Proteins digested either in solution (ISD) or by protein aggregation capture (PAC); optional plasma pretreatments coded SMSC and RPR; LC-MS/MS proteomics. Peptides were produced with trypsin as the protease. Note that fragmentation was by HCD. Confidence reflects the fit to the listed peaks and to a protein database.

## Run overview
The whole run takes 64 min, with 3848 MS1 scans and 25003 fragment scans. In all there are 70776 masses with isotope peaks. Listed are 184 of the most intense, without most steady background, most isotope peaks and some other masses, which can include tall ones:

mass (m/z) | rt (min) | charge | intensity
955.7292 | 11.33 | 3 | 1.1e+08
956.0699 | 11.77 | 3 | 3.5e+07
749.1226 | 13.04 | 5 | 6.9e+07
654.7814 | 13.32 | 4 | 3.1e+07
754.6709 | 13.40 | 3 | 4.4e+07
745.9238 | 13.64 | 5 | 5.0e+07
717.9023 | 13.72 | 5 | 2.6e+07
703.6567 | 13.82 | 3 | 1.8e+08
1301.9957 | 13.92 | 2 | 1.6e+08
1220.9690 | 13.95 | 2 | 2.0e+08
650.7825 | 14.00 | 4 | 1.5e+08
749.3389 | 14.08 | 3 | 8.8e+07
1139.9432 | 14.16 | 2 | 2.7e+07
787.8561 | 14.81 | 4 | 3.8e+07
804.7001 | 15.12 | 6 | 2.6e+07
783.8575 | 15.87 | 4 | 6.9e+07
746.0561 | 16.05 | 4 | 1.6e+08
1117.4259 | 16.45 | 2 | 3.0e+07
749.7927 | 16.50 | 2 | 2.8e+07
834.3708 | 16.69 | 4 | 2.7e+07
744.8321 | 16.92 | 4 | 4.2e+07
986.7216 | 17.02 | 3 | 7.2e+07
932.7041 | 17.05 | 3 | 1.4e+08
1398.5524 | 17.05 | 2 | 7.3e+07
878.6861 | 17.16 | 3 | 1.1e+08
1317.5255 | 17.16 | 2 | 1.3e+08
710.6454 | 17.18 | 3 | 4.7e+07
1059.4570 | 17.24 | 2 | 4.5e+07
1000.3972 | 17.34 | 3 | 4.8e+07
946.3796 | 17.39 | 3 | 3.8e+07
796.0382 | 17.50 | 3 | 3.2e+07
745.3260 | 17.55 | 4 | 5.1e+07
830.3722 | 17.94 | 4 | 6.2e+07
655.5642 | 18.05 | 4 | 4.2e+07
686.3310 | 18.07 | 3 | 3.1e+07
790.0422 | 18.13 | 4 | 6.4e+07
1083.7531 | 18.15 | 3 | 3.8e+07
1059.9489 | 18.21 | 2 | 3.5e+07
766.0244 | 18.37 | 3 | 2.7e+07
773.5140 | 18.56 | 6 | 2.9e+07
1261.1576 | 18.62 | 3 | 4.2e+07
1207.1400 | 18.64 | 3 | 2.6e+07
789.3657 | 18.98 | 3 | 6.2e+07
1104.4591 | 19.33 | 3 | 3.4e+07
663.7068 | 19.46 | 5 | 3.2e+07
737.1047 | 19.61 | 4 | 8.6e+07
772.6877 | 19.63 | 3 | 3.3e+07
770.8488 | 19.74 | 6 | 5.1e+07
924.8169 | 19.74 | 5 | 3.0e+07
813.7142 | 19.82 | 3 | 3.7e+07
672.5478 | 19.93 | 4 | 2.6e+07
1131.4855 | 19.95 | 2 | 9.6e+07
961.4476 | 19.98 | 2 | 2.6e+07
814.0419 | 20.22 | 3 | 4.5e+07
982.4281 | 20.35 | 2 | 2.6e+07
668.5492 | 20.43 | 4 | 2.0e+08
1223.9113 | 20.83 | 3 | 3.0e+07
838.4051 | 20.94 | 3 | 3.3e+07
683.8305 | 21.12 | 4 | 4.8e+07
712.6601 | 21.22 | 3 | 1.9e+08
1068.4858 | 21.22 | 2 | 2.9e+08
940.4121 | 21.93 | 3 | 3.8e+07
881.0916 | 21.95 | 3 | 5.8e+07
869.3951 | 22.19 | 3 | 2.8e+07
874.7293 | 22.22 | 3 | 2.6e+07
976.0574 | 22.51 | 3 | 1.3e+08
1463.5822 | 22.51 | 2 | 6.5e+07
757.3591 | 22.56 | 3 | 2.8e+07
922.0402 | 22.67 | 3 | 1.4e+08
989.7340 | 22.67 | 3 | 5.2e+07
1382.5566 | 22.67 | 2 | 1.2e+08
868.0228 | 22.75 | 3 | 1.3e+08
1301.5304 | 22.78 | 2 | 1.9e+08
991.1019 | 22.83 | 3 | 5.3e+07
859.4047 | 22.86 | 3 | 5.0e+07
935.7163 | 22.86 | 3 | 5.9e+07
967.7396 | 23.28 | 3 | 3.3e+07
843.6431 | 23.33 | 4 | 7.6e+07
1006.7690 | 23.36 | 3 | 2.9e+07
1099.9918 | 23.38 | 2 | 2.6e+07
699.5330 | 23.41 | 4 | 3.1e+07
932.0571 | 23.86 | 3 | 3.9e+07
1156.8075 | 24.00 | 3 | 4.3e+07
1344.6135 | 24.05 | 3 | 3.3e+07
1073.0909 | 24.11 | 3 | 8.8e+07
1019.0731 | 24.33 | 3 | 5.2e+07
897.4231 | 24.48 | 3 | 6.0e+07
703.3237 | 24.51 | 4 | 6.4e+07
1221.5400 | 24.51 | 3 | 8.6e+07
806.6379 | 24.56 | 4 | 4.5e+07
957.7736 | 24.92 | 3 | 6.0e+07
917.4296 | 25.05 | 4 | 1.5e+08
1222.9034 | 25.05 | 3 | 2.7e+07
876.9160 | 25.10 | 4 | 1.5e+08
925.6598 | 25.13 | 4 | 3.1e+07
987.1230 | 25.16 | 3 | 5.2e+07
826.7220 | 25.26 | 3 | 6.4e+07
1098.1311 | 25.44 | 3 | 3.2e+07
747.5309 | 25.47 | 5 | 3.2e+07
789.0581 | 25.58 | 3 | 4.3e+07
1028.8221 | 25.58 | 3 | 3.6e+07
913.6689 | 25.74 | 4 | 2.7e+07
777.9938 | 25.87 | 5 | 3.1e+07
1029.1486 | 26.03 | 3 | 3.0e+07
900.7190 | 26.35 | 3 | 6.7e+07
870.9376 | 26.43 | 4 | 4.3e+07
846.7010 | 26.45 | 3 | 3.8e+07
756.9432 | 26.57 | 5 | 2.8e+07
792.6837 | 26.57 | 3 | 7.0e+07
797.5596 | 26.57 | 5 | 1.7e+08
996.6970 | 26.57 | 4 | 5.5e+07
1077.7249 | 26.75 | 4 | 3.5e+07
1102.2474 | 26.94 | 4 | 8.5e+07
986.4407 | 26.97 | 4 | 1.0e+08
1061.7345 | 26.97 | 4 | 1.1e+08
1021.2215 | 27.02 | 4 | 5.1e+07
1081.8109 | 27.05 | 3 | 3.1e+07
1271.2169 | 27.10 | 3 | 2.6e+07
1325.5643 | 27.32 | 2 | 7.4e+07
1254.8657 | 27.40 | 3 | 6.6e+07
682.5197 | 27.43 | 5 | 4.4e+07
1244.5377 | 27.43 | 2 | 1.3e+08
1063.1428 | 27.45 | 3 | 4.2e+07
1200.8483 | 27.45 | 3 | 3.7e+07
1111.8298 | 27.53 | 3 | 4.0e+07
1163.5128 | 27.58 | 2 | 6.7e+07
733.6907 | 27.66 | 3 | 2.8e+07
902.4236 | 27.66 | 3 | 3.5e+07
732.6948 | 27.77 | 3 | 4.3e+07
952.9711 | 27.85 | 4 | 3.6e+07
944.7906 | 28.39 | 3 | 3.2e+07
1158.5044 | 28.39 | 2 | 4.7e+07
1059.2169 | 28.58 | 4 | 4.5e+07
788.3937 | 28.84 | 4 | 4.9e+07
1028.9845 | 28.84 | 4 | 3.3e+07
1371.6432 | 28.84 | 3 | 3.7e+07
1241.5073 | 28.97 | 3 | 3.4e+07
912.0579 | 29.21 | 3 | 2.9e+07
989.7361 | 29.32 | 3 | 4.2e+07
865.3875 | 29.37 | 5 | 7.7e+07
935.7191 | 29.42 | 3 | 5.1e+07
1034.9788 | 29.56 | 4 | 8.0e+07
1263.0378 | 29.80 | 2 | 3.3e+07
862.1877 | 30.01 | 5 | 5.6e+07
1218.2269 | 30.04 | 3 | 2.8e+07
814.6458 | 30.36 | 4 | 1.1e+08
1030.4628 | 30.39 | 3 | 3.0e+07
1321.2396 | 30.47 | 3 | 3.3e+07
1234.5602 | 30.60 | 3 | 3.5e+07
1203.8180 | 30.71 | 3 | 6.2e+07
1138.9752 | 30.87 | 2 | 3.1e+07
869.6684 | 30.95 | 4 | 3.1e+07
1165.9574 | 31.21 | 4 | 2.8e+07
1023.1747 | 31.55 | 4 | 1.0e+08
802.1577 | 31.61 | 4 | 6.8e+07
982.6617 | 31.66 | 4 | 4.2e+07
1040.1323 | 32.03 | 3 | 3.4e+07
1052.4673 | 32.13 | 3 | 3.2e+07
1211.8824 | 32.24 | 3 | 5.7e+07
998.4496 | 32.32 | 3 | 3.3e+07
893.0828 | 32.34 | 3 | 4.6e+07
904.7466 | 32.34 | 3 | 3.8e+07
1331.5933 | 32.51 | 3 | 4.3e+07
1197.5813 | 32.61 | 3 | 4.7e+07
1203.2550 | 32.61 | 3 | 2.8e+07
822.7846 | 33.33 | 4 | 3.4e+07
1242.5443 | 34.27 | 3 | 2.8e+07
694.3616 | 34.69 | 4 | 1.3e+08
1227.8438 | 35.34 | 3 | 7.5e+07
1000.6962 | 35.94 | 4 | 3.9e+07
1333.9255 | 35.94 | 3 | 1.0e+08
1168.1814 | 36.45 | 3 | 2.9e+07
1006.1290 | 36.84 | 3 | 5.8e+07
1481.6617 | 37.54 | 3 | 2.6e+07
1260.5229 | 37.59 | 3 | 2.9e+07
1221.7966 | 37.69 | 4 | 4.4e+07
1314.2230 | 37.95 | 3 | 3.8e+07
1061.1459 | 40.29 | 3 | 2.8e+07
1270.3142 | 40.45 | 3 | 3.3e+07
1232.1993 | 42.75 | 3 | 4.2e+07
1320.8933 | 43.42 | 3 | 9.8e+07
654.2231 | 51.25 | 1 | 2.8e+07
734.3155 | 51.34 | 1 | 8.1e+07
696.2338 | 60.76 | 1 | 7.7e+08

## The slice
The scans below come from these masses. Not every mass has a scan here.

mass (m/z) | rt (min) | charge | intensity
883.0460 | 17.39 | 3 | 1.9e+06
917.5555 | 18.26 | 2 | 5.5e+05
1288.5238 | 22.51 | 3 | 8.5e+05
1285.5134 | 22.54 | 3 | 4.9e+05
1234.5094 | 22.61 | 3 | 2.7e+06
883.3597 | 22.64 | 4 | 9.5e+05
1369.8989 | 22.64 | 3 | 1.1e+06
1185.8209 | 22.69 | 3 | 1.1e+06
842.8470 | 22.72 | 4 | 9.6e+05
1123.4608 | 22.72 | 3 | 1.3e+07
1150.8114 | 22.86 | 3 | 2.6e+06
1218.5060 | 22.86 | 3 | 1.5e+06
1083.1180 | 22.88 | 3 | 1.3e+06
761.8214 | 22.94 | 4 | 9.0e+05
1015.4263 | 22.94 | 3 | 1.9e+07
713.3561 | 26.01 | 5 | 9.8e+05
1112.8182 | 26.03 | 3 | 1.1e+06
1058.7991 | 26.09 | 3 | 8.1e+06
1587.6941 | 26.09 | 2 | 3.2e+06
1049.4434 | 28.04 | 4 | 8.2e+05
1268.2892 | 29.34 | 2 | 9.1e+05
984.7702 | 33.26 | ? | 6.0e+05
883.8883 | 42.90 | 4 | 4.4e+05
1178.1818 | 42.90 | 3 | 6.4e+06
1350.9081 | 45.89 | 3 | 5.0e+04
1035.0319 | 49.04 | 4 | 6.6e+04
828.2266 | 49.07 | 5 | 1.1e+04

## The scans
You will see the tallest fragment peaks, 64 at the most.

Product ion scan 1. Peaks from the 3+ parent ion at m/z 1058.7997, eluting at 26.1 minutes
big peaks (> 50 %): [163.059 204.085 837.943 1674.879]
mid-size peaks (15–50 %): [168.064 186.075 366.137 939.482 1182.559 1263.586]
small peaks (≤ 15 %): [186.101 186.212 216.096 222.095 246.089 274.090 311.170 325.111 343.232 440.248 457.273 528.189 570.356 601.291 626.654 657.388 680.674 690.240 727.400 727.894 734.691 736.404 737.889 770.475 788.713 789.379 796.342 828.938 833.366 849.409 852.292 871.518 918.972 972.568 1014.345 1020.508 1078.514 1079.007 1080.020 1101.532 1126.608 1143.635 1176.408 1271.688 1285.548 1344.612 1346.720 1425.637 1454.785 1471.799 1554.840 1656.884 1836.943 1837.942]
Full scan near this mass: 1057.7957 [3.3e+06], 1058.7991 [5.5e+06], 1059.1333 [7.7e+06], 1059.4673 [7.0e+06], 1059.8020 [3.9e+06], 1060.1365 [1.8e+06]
Call: LSQGN(HexNAc2Hex8)TTLSINPVK (90%)
Marked peaks: oxonium HexNAc-2H2O = 168.064; oxonium HexNAc-H2O = 186.075; oxonium HexNAc = 204.085; int(SQ) = 216.096; b3-H2O = 311.170; y3 = 343.232; oxonium HexHexNAc = 366.137; y4-NH3 = 440.248; y4 = 457.273; oxonium Hex2HexNAc = 528.189; y5 = 570.356; b6 = 601.291; Y2³⁺ = 626.654; y6 = 657.388; Y3³⁺ = 680.674; Y4³⁺ = 734.691; Y0²⁺ = 736.404; y7 = 770.475; Y5³⁺ = 788.713; Y1²⁺ = 837.943; y8 = 871.518; Y2²⁺ = 939.482; y9 = 972.568; Y3²⁺ = 1020.508; Y4²⁺ = 1101.532; y11-NH3 = 1126.608; y11 = 1143.635; Y5²⁺ = 1182.559; y12 = 1271.688; Y0 = 1471.799; Y1 = 1674.879

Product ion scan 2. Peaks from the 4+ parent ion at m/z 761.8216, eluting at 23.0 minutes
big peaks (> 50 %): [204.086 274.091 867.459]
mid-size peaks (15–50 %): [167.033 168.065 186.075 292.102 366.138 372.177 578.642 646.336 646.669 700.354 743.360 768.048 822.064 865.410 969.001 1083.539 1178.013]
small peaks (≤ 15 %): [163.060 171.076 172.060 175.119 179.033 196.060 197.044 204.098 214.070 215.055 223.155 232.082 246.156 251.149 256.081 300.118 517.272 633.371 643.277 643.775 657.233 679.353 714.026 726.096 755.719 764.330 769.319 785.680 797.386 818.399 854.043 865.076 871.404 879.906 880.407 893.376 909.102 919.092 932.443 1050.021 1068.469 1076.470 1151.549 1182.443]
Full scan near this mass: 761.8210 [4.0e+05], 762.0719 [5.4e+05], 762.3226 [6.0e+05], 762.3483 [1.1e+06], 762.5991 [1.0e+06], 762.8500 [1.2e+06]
Call: RNDAGSYEC(cam)EIQNPASANR carrying about 892 Da of N-glycan of unsettled composition (90%)
Marked peaks: oxonium HexNAc-2H2O = 168.065; y1 = 175.119; oxonium HexNAc-H2O = 186.075; oxonium HexNAc = 204.086; oxonium HexHexNAc = 366.138; b7 = 764.330; b13²⁺ = 769.319; Y1³⁺ = 785.680; b8 = 893.376; Y0²⁺ = 1076.470; Y1²⁺ = 1178.013; b10 = 1182.443

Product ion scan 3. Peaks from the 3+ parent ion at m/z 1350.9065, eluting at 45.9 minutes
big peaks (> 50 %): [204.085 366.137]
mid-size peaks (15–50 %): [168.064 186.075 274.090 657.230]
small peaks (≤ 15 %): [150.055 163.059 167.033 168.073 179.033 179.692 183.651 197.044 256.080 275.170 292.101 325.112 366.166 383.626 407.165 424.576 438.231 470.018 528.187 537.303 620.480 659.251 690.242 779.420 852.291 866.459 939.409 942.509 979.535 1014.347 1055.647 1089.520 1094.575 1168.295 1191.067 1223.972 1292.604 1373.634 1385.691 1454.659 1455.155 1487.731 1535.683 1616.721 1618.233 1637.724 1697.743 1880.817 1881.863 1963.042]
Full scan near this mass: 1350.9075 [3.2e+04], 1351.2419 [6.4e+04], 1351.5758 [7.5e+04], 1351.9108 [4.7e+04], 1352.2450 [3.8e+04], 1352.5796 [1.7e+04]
Call: SLTFN(HexNAc3Hex6NeuAc1)ETYQDISELVYGAK (90%)
Marked peaks: oxonium HexNAc-2H2O = 168.064; oxonium HexNAc-H2O = 186.075; oxonium HexNAc = 204.085; oxonium NeuAc-H2O = 274.090; y3 = 275.170; oxonium NeuAc = 292.101; oxonium HexHexNAc = 366.137; y4 = 438.231; oxonium Hex2HexNAc = 528.187; y5 = 537.303; oxonium HexHexNAcNeuAc = 657.230; y7 = 779.420; y8 = 866.459; b8-NH3 = 939.409; y9 = 979.535; Y0²⁺ = 1089.520; y10 = 1094.575; Y1²⁺ = 1191.067; Y2²⁺ = 1292.604; Y3²⁺ = 1373.634; y12 = 1385.691; Y4²⁺ = 1454.659; Y4²⁺ isotope = 1455.155; Y5²⁺ = 1535.683

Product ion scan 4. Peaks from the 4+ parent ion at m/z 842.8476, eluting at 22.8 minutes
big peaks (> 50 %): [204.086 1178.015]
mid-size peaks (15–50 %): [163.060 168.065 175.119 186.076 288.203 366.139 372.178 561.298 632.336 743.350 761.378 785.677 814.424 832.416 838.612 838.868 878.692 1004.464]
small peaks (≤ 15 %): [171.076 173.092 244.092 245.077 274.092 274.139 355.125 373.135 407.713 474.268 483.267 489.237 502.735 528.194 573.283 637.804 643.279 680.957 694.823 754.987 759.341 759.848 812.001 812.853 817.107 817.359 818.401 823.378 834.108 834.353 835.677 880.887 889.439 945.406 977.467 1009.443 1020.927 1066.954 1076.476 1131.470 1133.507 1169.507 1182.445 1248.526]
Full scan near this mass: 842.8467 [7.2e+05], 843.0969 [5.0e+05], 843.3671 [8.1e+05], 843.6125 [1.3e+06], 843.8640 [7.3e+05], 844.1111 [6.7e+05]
Call: unassigned

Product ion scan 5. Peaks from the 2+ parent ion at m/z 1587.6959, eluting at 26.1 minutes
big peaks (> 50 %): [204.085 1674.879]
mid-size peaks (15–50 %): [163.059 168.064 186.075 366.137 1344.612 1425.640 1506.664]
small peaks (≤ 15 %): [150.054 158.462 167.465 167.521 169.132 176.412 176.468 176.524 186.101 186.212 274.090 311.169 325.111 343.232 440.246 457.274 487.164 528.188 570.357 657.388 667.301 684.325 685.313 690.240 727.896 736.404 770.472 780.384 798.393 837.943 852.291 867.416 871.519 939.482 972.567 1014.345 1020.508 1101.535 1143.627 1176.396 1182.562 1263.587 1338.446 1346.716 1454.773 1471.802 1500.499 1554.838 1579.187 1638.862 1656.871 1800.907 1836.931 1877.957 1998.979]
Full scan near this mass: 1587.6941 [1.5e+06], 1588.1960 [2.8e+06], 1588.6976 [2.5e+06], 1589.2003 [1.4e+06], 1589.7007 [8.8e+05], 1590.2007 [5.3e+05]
Call: LSQGN(HexNAc2Hex8)TTLSINPVK (90%)
Marked peaks: oxonium HexNAc-2H2O = 168.064; oxonium HexNAc-H2O = 186.075; oxonium HexNAc = 204.085; b3-H2O = 311.169; y3 = 343.232; oxonium HexHexNAc = 366.137; y4-NH3 = 440.246; y4 = 457.274; oxonium Hex2HexNAc = 528.188; y5 = 570.357; y6 = 657.388; b7-H2O = 684.325; b7-NH3 = 685.313; Y0²⁺ = 736.404; y7 = 770.472; b8-NH3 = 798.393; Y1²⁺ = 837.943; y8 = 871.519; Y2²⁺ = 939.482; y9 = 972.567; Y3²⁺ = 1020.508; Y4²⁺ = 1101.535; y11 = 1143.627; Y5²⁺ = 1182.562; Y0 = 1471.802; Y1 = 1674.879; Y2 = 1877.957

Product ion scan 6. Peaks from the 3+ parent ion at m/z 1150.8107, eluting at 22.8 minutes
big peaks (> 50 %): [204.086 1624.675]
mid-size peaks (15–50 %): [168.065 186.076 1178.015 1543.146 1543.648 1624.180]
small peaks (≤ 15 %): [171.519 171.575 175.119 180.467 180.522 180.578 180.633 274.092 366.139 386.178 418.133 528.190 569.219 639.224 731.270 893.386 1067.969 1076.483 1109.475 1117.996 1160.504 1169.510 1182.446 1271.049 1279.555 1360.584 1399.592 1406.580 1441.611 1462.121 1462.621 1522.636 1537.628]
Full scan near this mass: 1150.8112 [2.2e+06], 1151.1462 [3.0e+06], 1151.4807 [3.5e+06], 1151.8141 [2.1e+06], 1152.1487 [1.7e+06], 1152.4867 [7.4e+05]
Call: RNDAGSYEC(cam)EIQNPASAN(HexNAc4Hex3)R (90%)
Marked peaks: oxonium HexNAc-2H2O = 168.065; y1 = 175.119; oxonium HexNAc-H2O = 186.076; oxonium HexNAc = 204.086; oxonium HexHexNAc = 366.139; b3 = 386.178; oxonium Hex2HexNAc = 528.190; Y0²⁺ = 1076.483; Y1²⁺ = 1178.015; b10 = 1182.446; Y2²⁺ = 1279.555; Y3²⁺ = 1360.584; Y4²⁺ = 1441.611; Y5²⁺ = 1522.636; b13 = 1537.628

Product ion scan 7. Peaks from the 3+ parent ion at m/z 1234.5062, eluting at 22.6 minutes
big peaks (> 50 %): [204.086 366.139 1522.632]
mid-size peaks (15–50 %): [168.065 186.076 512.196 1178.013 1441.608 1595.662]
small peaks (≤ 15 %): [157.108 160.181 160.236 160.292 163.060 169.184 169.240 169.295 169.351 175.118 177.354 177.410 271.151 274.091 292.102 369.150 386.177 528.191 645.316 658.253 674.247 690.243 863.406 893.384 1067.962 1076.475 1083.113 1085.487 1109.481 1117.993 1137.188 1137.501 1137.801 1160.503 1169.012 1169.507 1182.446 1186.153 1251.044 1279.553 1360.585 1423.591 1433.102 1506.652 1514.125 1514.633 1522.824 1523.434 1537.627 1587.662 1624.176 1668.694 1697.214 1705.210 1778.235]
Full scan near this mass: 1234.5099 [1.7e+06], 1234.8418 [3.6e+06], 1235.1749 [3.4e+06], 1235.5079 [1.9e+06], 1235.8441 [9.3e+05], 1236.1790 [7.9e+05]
Call: RNDAGSYEC(cam)EIQNPASANR plus an N-glycan near 1550 Da; its composition is open (90%)
Marked peaks: y1-H2O = 157.108; oxonium HexNAc-2H2O = 168.065; y1 = 175.118; oxonium HexNAc-H2O = 186.076; oxonium HexNAc = 204.086; b2 = 271.151; oxonium HexHexNAc = 366.139; b3-NH3 = 369.150; b3 = 386.177; oxonium HexHexNAcFuc = 512.196; oxonium Hex2HexNAc = 528.191; Y0²⁺ = 1076.475; Y1²⁺ = 1178.013; b10 = 1182.446; Y1+Fuc²⁺ = 1251.044; Y2²⁺ = 1279.553; Y3²⁺ = 1360.585; b12 = 1423.591; Y4²⁺ = 1441.608; Y5²⁺ = 1522.632; b13 = 1537.627

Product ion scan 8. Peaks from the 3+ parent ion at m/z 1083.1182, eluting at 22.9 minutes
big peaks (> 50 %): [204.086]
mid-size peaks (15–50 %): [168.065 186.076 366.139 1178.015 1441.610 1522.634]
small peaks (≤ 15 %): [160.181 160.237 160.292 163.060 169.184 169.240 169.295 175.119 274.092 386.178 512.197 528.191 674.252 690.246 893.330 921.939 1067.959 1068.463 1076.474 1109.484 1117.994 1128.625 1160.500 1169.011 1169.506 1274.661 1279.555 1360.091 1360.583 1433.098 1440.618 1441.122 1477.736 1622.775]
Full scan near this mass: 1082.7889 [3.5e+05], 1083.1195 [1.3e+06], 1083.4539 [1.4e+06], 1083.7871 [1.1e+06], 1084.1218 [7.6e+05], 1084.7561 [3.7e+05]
Call: no confident match

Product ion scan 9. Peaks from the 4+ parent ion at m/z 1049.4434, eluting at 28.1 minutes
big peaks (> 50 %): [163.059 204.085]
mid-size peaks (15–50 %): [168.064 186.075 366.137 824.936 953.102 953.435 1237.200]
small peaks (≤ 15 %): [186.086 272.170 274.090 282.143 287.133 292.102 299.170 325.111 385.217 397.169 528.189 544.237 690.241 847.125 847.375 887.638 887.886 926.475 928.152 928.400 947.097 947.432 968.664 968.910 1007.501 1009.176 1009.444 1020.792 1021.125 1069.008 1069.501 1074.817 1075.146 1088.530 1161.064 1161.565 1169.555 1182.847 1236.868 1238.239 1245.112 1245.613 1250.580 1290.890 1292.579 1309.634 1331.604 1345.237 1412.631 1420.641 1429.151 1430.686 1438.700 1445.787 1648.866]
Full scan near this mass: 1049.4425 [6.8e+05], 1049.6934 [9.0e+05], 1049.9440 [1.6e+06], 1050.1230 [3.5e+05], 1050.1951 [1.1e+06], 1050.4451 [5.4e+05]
Call: unknown

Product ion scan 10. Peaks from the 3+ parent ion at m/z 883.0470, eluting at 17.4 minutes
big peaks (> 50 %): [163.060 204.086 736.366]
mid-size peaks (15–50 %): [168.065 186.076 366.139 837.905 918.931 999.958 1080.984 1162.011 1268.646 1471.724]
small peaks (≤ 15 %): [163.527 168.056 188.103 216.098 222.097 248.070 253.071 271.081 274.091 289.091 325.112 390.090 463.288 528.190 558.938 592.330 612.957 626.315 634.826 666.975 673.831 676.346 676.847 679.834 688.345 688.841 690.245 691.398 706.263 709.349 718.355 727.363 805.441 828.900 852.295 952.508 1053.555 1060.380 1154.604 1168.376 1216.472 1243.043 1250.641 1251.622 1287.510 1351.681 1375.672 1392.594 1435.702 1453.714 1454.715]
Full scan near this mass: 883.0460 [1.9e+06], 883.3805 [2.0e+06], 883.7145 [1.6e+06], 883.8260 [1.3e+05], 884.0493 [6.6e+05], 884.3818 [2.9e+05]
Call: N(HexNAc2Hex6)TTFNVESTKK (90%)
Marked peaks: oxonium HexNAc-2H2O = 168.065; oxonium HexNAc-H2O = 186.076; a2 = 188.103; oxonium HexNAc = 204.086; b2 = 216.098; oxonium HexHexNAc = 366.139; y4 = 463.288; oxonium Hex2HexNAc = 528.190; Y2³⁺ = 558.938; y5 = 592.330; Y3³⁺ = 612.957; Y0²⁺ = 634.826; Y4³⁺ = 666.975; y6 = 691.398; Y1²⁺ = 736.366; y7 = 805.441; Y2²⁺ = 837.905; Y3²⁺ = 918.931; y8 = 952.508; Y4²⁺ = 999.958; y9 = 1053.555; Y5²⁺ = 1080.984; y10 = 1154.604; Y0 = 1268.646; Y1 = 1471.724

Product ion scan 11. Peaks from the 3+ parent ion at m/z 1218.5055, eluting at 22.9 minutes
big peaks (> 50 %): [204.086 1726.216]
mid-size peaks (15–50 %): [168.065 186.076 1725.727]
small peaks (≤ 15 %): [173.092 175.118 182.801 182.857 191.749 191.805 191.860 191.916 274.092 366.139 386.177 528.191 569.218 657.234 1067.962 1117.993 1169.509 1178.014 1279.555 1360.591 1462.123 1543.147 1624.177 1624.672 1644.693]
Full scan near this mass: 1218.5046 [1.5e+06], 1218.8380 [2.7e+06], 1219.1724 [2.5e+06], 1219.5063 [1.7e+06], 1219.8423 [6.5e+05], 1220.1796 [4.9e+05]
Call: unknown

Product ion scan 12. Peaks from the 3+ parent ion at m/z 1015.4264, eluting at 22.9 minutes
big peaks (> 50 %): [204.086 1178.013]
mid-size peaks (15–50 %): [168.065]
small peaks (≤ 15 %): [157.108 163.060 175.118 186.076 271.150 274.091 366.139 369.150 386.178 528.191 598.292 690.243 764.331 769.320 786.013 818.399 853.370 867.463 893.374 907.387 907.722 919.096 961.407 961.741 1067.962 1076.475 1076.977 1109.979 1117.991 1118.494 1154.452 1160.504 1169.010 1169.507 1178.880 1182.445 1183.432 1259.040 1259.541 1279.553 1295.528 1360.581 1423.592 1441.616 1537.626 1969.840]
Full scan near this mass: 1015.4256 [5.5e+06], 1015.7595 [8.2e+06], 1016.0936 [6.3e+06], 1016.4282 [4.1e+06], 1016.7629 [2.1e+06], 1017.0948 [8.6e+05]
Call: RNDAGSYEC(cam)EIQNPASAN(HexNAc2Hex3)R (90%)
Marked peaks: y1-H2O = 157.108; oxonium HexNAc-2H2O = 168.065; y1 = 175.118; oxonium HexNAc-H2O = 186.076; oxonium HexNAc = 204.086; b2 = 271.150; oxonium HexHexNAc = 366.139; b3-NH3 = 369.150; b3 = 386.178; oxonium Hex2HexNAc = 528.191; y6-NH3 = 598.292; b7 = 764.331; b13²⁺ = 769.320; b15²⁺ = 853.370; b8 = 893.374; Y3³⁺ = 907.387; Y3³⁺ isotope = 907.722; Y4³⁺ = 961.407; Y4³⁺ isotope = 961.741; Y0²⁺ = 1076.475; Y0²⁺ isotope = 1076.977; a10 = 1154.452; Y1²⁺ = 1178.013; b10 = 1182.445; Y2²⁺ = 1279.553; b11 = 1295.528; Y3²⁺ = 1360.581; b12 = 1423.592; Y4²⁺ = 1441.616; b13 = 1537.626

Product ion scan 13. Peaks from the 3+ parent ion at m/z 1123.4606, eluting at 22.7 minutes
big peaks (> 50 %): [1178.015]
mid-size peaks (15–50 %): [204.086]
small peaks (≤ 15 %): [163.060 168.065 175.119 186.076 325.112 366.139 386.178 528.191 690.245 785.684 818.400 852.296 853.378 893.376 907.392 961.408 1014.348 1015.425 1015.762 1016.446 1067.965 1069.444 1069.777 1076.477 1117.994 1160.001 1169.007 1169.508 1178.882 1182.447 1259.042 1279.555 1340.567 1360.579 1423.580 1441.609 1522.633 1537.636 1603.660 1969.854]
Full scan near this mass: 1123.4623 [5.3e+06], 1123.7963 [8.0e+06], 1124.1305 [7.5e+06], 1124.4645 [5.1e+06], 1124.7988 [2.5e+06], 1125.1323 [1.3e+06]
Call: RNDAGSYEC(cam)EIQNPASAN(HexNAc2Hex5)R (90%)
Marked peaks: oxonium HexNAc-2H2O = 168.065; y1 = 175.119; oxonium HexNAc-H2O = 186.076; oxonium HexNAc = 204.086; oxonium HexHexNAc = 366.139; b3 = 386.178; oxonium Hex2HexNAc = 528.191; Y1³⁺ = 785.684; b8 = 893.376; Y3³⁺ = 907.392; Y4³⁺ = 961.408; Y5³⁺ = 1015.425; Y5³⁺ isotope = 1015.762; Y0²⁺ = 1076.477; Y1²⁺ = 1178.015; b10 = 1182.447; Y2²⁺ = 1279.555; Y3²⁺ = 1360.579; b12 = 1423.580; Y4²⁺ = 1441.609; Y5²⁺ = 1522.633; b13 = 1537.636

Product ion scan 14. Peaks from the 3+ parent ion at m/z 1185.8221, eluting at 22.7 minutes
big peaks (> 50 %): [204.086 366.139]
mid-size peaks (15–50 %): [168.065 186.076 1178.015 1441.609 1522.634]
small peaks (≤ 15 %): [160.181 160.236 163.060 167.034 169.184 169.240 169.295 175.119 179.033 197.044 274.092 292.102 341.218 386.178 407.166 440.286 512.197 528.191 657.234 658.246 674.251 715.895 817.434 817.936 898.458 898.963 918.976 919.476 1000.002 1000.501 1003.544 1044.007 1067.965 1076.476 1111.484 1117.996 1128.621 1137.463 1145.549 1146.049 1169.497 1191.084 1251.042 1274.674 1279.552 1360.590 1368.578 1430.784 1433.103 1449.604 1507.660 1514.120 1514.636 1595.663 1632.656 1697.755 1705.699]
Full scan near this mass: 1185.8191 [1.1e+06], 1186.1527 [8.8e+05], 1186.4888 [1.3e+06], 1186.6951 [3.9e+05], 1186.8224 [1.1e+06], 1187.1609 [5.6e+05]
Call: none found

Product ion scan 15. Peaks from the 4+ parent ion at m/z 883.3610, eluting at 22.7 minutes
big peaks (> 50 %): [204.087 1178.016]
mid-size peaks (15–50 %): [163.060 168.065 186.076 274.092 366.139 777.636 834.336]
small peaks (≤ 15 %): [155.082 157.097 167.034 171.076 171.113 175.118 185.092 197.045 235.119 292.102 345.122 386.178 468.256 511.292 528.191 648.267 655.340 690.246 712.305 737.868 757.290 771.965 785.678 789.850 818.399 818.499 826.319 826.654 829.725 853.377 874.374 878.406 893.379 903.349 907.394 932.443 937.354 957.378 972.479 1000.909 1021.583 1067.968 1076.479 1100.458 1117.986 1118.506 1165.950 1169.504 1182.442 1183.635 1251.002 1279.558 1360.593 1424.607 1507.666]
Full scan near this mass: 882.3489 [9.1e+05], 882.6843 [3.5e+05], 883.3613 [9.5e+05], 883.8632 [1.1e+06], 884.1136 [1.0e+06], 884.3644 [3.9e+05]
Call: RNDAGSYEC(cam)EIQNPASANR, glycosylated (about 1378 Da of glycan, composition uncertain) (90%)
Marked peaks: oxonium HexNAc-2H2O = 168.065; y1 = 175.118; oxonium HexNAc-H2O = 186.076; oxonium HexNAc = 204.087; oxonium HexHexNAc = 366.139; b3 = 386.178; oxonium Hex2HexNAc = 528.191; b11²⁺ = 648.267; b12²⁺ = 712.305; Y1³⁺ = 785.678; b15²⁺ = 853.377; b8 = 893.379; Y3³⁺ = 907.394; Y0²⁺ = 1076.479; Y1²⁺ = 1178.016; b10 = 1182.442; Y2²⁺ = 1279.558; Y3²⁺ = 1360.593

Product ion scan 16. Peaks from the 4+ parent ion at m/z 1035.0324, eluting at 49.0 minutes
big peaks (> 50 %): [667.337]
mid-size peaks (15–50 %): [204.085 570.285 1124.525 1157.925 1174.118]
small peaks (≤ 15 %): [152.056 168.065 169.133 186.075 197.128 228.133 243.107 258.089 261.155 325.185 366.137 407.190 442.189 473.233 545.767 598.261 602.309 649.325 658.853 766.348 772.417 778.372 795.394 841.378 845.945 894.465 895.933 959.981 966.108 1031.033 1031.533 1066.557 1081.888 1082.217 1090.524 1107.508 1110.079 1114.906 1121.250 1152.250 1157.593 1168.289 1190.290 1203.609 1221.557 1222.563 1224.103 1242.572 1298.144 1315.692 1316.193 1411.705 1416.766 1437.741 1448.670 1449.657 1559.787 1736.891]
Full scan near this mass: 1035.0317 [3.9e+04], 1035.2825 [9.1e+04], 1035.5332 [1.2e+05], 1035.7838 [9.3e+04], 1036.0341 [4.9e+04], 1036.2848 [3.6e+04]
Call: KPC(cam)PDPAPVQLIVQFLEQASKPSVNEQNQVQPPPDNK (99%)
Marked peaks: int(PV-CO) = 169.133; int(PV) = 197.128; int(VQ) = 228.133; int(QN) = 243.107; int(PC(cam)) = 258.089; y2 = 261.155; int(PVQ) = 325.185; int(PPPD) = 407.190; y4 = 473.233; b10²⁺ = 545.767; y5 = 570.285; b5 = 598.261; b11²⁺ = 602.309; y6-H2O = 649.325; b12²⁺ = 658.853; y6 = 667.337; b7 = 766.348; b14²⁺ = 772.417; y7-NH3 = 778.372; y7 = 795.394; b15²⁺ = 845.945; y8 = 894.465; y16²⁺ = 895.933; y17²⁺ = 959.981; b18²⁺ = 1031.033; b18²⁺ isotope = 1031.533; b19²⁺ = 1066.557; b29³⁺ = 1081.888; b29³⁺ isotope = 1082.217; b10 = 1090.524; b20²⁺ = 1110.079; b30³⁺ = 1114.906; b31³⁺ = 1157.593; b31³⁺ isotope = 1157.925; b21²⁺ = 1174.118; b11 = 1203.609; y22²⁺ = 1224.103; b24²⁺ = 1315.692; b24²⁺ isotope = 1316.193

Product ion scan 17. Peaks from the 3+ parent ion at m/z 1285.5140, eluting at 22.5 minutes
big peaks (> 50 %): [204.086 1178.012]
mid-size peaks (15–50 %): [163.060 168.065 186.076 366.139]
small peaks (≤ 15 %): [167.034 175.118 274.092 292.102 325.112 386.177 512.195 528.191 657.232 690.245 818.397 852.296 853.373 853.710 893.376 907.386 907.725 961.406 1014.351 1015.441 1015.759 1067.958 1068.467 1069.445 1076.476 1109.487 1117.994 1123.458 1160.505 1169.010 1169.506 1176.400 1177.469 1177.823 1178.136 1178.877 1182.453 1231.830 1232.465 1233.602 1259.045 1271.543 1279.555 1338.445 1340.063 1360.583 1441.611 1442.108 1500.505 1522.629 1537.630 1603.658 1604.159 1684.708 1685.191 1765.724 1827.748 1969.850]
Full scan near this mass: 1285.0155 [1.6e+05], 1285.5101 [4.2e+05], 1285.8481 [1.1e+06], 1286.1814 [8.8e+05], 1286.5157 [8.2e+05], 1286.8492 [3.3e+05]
Call: RNDAGSYEC(cam)EIQNPASANR carrying about 1703 Da of N-glycan of unsettled composition (90%)
Marked peaks: oxonium HexNAc-2H2O = 168.065; y1 = 175.118; oxonium HexNAc-H2O = 186.076; oxonium HexNAc = 204.086; oxonium HexHexNAc = 366.139; b3 = 386.177; oxonium Hex2HexNAc = 528.191; b15²⁺ = 853.373; b8 = 893.376; Y3³⁺ = 907.386; Y3³⁺ isotope = 907.725; Y4³⁺ = 961.406; Y0²⁺ = 1076.476; Y1²⁺ = 1178.012; b10 = 1182.453; Y2²⁺ = 1279.555; Y3²⁺ = 1360.583; Y4²⁺ = 1441.611; Y4²⁺ isotope = 1442.108; Y5²⁺ = 1522.629; b13 = 1537.630

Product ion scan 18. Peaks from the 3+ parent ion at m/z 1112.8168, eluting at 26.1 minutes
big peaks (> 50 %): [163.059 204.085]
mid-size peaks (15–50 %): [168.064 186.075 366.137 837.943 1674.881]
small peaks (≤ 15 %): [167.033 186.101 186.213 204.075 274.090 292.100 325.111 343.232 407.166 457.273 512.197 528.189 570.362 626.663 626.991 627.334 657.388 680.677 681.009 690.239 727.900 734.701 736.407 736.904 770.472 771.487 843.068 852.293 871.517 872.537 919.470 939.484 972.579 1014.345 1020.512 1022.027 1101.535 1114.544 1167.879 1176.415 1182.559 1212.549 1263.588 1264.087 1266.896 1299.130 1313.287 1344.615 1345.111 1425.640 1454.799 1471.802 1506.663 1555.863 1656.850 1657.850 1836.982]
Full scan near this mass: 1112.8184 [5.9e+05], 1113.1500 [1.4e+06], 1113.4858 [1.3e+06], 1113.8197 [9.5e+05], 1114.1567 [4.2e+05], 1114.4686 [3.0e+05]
Call: LSQGNTTLSINPVK with an N-glycan of about 1865 Da, composition not settled (90%)
Marked peaks: oxonium HexNAc-2H2O = 168.064; oxonium HexNAc-H2O = 186.075; oxonium HexNAc = 204.085; y3 = 343.232; oxonium HexHexNAc = 366.137; y4 = 457.273; oxonium Hex2HexNAc = 528.189; y5 = 570.362; Y2³⁺ = 626.663; y6 = 657.388; Y3³⁺ = 680.677; Y3³⁺ isotope = 681.009; Y0²⁺ = 736.407; Y0²⁺ isotope = 736.904; y7 = 770.472; Y1²⁺ = 837.943; y8 = 871.517; Y2²⁺ = 939.484; Y3²⁺ = 1020.512; Y4²⁺ = 1101.535; Y5²⁺ = 1182.559; Y0 = 1471.802; Y1 = 1674.881

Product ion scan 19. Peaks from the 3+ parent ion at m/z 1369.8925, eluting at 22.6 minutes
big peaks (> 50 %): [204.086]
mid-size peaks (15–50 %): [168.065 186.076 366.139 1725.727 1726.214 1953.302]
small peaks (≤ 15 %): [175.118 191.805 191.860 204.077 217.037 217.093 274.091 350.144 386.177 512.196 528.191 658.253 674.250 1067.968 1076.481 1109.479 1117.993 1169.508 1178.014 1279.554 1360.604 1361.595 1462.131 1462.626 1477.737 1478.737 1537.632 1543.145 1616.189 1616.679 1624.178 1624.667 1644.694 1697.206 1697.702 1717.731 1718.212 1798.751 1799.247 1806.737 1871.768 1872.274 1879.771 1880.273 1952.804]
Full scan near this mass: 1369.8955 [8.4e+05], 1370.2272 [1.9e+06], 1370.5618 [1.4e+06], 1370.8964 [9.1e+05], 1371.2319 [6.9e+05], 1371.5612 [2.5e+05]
Call: no confident match

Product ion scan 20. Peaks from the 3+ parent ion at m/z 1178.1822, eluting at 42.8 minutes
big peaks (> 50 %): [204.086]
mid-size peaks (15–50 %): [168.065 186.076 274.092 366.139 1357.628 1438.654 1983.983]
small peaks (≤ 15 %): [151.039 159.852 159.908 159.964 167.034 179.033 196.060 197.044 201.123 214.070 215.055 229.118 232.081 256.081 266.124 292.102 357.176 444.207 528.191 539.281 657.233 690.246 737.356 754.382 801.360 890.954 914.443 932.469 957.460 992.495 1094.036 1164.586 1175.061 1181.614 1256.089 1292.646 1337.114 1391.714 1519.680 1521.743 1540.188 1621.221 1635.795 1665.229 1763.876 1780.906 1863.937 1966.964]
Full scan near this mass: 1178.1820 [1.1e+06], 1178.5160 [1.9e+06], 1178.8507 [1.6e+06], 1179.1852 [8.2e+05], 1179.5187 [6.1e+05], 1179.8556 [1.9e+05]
Call: DLQSLEDILHQVEN(HexNAc4Hex4NeuAc1)K (90%)
Marked peaks: oxonium HexNAc-2H2O = 168.065; oxonium HexNAc-H2O = 186.076; a2 = 201.123; oxonium HexNAc = 204.086; b2 = 229.118; int(HQ) = 266.124; oxonium NeuAc-H2O = 274.092; oxonium NeuAc = 292.102; b3 = 357.176; oxonium HexHexNAc = 366.139; b4 = 444.207; oxonium Hex2HexNAc = 528.191; b5-H2O = 539.281; oxonium HexHexNAcNeuAc = 657.233; y6-NH3 = 737.356; y6 = 754.382; b7 = 801.360; Y0²⁺ = 890.954; b8 = 914.443; Y1²⁺ = 992.495; Y2²⁺ = 1094.036; b10 = 1164.586; Y3²⁺ = 1175.061; Y4²⁺ = 1256.089; b11 = 1292.646; Y5²⁺ = 1337.114; b12 = 1391.714; Y0 = 1780.906; Y1 = 1983.983

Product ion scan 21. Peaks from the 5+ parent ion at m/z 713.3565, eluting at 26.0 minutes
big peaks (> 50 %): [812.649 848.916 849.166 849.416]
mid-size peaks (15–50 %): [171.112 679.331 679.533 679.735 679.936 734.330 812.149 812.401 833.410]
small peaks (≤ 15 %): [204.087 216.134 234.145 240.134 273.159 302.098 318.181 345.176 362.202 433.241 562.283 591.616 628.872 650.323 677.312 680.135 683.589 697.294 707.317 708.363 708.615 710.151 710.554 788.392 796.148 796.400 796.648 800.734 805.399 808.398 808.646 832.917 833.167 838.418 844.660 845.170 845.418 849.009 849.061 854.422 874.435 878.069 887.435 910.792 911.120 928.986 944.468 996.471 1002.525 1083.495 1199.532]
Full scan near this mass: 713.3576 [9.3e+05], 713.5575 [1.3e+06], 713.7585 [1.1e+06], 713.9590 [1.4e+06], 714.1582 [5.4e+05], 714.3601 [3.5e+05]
Call: AVFPSIVGRPRHQGVM(ox)VGM(ox)GQKDSYVGDEAQSK (90%)
Marked peaks: b2 = 171.112; y2-H2O = 216.134; y2 = 234.145; b3 = 318.181; y3-NH3 = 345.176; y3 = 362.202; y4 = 433.241; y5 = 562.283; y6 = 677.312; y31⁵⁺ = 679.331; y31⁵⁺ isotope = 679.533; y31⁵⁺ 2nd isotope = 679.735; y31⁵⁺ 3rd isotope = 679.936; y7 = 734.330; y8 = 833.410; b25³⁺ = 910.792; b25³⁺ isotope = 911.120; y9 = 996.471; y10 = 1083.495

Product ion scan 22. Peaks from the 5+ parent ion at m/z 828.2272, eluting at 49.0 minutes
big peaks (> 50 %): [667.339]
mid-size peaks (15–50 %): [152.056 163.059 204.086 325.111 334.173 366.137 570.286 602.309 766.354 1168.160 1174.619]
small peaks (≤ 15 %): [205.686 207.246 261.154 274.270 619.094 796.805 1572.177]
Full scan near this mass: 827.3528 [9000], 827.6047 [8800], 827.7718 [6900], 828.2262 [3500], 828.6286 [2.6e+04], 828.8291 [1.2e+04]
Same neutral mass as scan 16, at another charge and at about the same time. The peaks in common include scan 16's b7, b11²⁺, y2, y5 and y6.
Call: KPC(cam)PDPAPVQLIVQFLEQASKPSVNEQNQVQPPPDNK (60%)
Marked peaks: y2 = 261.154; y6²⁺ = 334.173; y5 = 570.286; b11²⁺ = 602.309; y6 = 667.339; b7 = 766.354

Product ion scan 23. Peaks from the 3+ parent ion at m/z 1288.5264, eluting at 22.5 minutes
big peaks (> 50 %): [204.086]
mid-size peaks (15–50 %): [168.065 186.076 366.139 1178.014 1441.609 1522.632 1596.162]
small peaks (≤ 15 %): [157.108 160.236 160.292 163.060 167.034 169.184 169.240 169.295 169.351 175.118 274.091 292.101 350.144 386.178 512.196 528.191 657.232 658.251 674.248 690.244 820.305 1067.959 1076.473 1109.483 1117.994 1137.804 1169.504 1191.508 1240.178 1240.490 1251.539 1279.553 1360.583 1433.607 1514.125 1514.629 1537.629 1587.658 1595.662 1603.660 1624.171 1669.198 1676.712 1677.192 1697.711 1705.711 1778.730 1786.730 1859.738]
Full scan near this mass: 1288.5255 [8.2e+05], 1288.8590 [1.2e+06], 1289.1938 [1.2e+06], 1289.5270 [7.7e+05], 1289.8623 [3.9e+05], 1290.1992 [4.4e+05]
Call: RNDAGSYEC(cam)EIQNPASANR, glycosylated (about 1712 Da of glycan, composition uncertain) (90%)
Marked peaks: y1-H2O = 157.108; oxonium HexNAc-2H2O = 168.065; y1 = 175.118; oxonium HexNAc-H2O = 186.076; oxonium HexNAc = 204.086; oxonium HexHexNAc = 366.139; b3 = 386.178; oxonium HexHexNAcFuc = 512.196; oxonium Hex2HexNAc = 528.191; Y0²⁺ = 1076.473; Y1²⁺ = 1178.014; Y2²⁺ = 1279.553; Y3²⁺ = 1360.583; Y4²⁺ = 1441.609; Y5²⁺ = 1522.632; b13 = 1537.629; b15 = 1705.711

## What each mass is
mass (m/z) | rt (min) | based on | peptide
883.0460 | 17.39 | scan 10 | N(HexNAc2Hex6)TTFNVESTKK
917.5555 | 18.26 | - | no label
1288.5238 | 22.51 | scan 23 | RNDAGSYEC(cam)EIQNPASANR carrying about 1712 Da of N-glycan of unsettled composition
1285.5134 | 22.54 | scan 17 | RNDAGSYEC(cam)EIQNPASANR carrying about 1703 Da of N-glycan of unsettled composition
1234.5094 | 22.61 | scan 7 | RNDAGSYEC(cam)EIQNPASANR carrying about 1550 Da of N-glycan of unsettled composition
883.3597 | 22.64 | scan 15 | RNDAGSYEC(cam)EIQNPASANR carrying about 1378 Da of N-glycan of unsettled composition
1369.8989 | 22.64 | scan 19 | no label
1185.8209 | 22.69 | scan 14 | no label
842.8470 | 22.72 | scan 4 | no label
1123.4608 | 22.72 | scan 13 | RNDAGSYEC(cam)EIQNPASAN(HexNAc2Hex5)R
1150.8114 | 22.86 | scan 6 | RNDAGSYEC(cam)EIQNPASAN(HexNAc4Hex3)R
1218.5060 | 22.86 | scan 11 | no label
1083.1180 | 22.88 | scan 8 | no label
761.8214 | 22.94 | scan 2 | RNDAGSYEC(cam)EIQNPASANR carrying about 892 Da of N-glycan of unsettled composition
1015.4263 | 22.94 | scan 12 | RNDAGSYEC(cam)EIQNPASAN(HexNAc2Hex3)R
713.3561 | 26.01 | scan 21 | AVFPSIVGRPRHQGVM(ox)VGM(ox)GQKDSYVGDEAQSK
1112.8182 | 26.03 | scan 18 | LSQGNTTLSINPVK plus an N-glycan near 1865 Da; its composition is open
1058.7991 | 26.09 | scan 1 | LSQGN(HexNAc2Hex8)TTLSINPVK
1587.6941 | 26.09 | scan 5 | LSQGN(HexNAc2Hex8)TTLSINPVK
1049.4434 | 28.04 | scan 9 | no label
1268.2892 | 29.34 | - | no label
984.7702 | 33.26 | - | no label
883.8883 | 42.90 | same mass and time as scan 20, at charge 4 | DLQSLEDILHQVEN(HexNAc4Hex4NeuAc1)K
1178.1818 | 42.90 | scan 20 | DLQSLEDILHQVEN(HexNAc4Hex4NeuAc1)K
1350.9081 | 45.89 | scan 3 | SLTFN(HexNAc3Hex6NeuAc1)ETYQDISELVYGAK
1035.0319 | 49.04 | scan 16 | KPC(cam)PDPAPVQLIVQFLEQASKPSVNEQNQVQPPPDNK
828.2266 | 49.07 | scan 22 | KPC(cam)PDPAPVQLIVQFLEQASKPSVNEQNQVQPPPDNK (uncertain)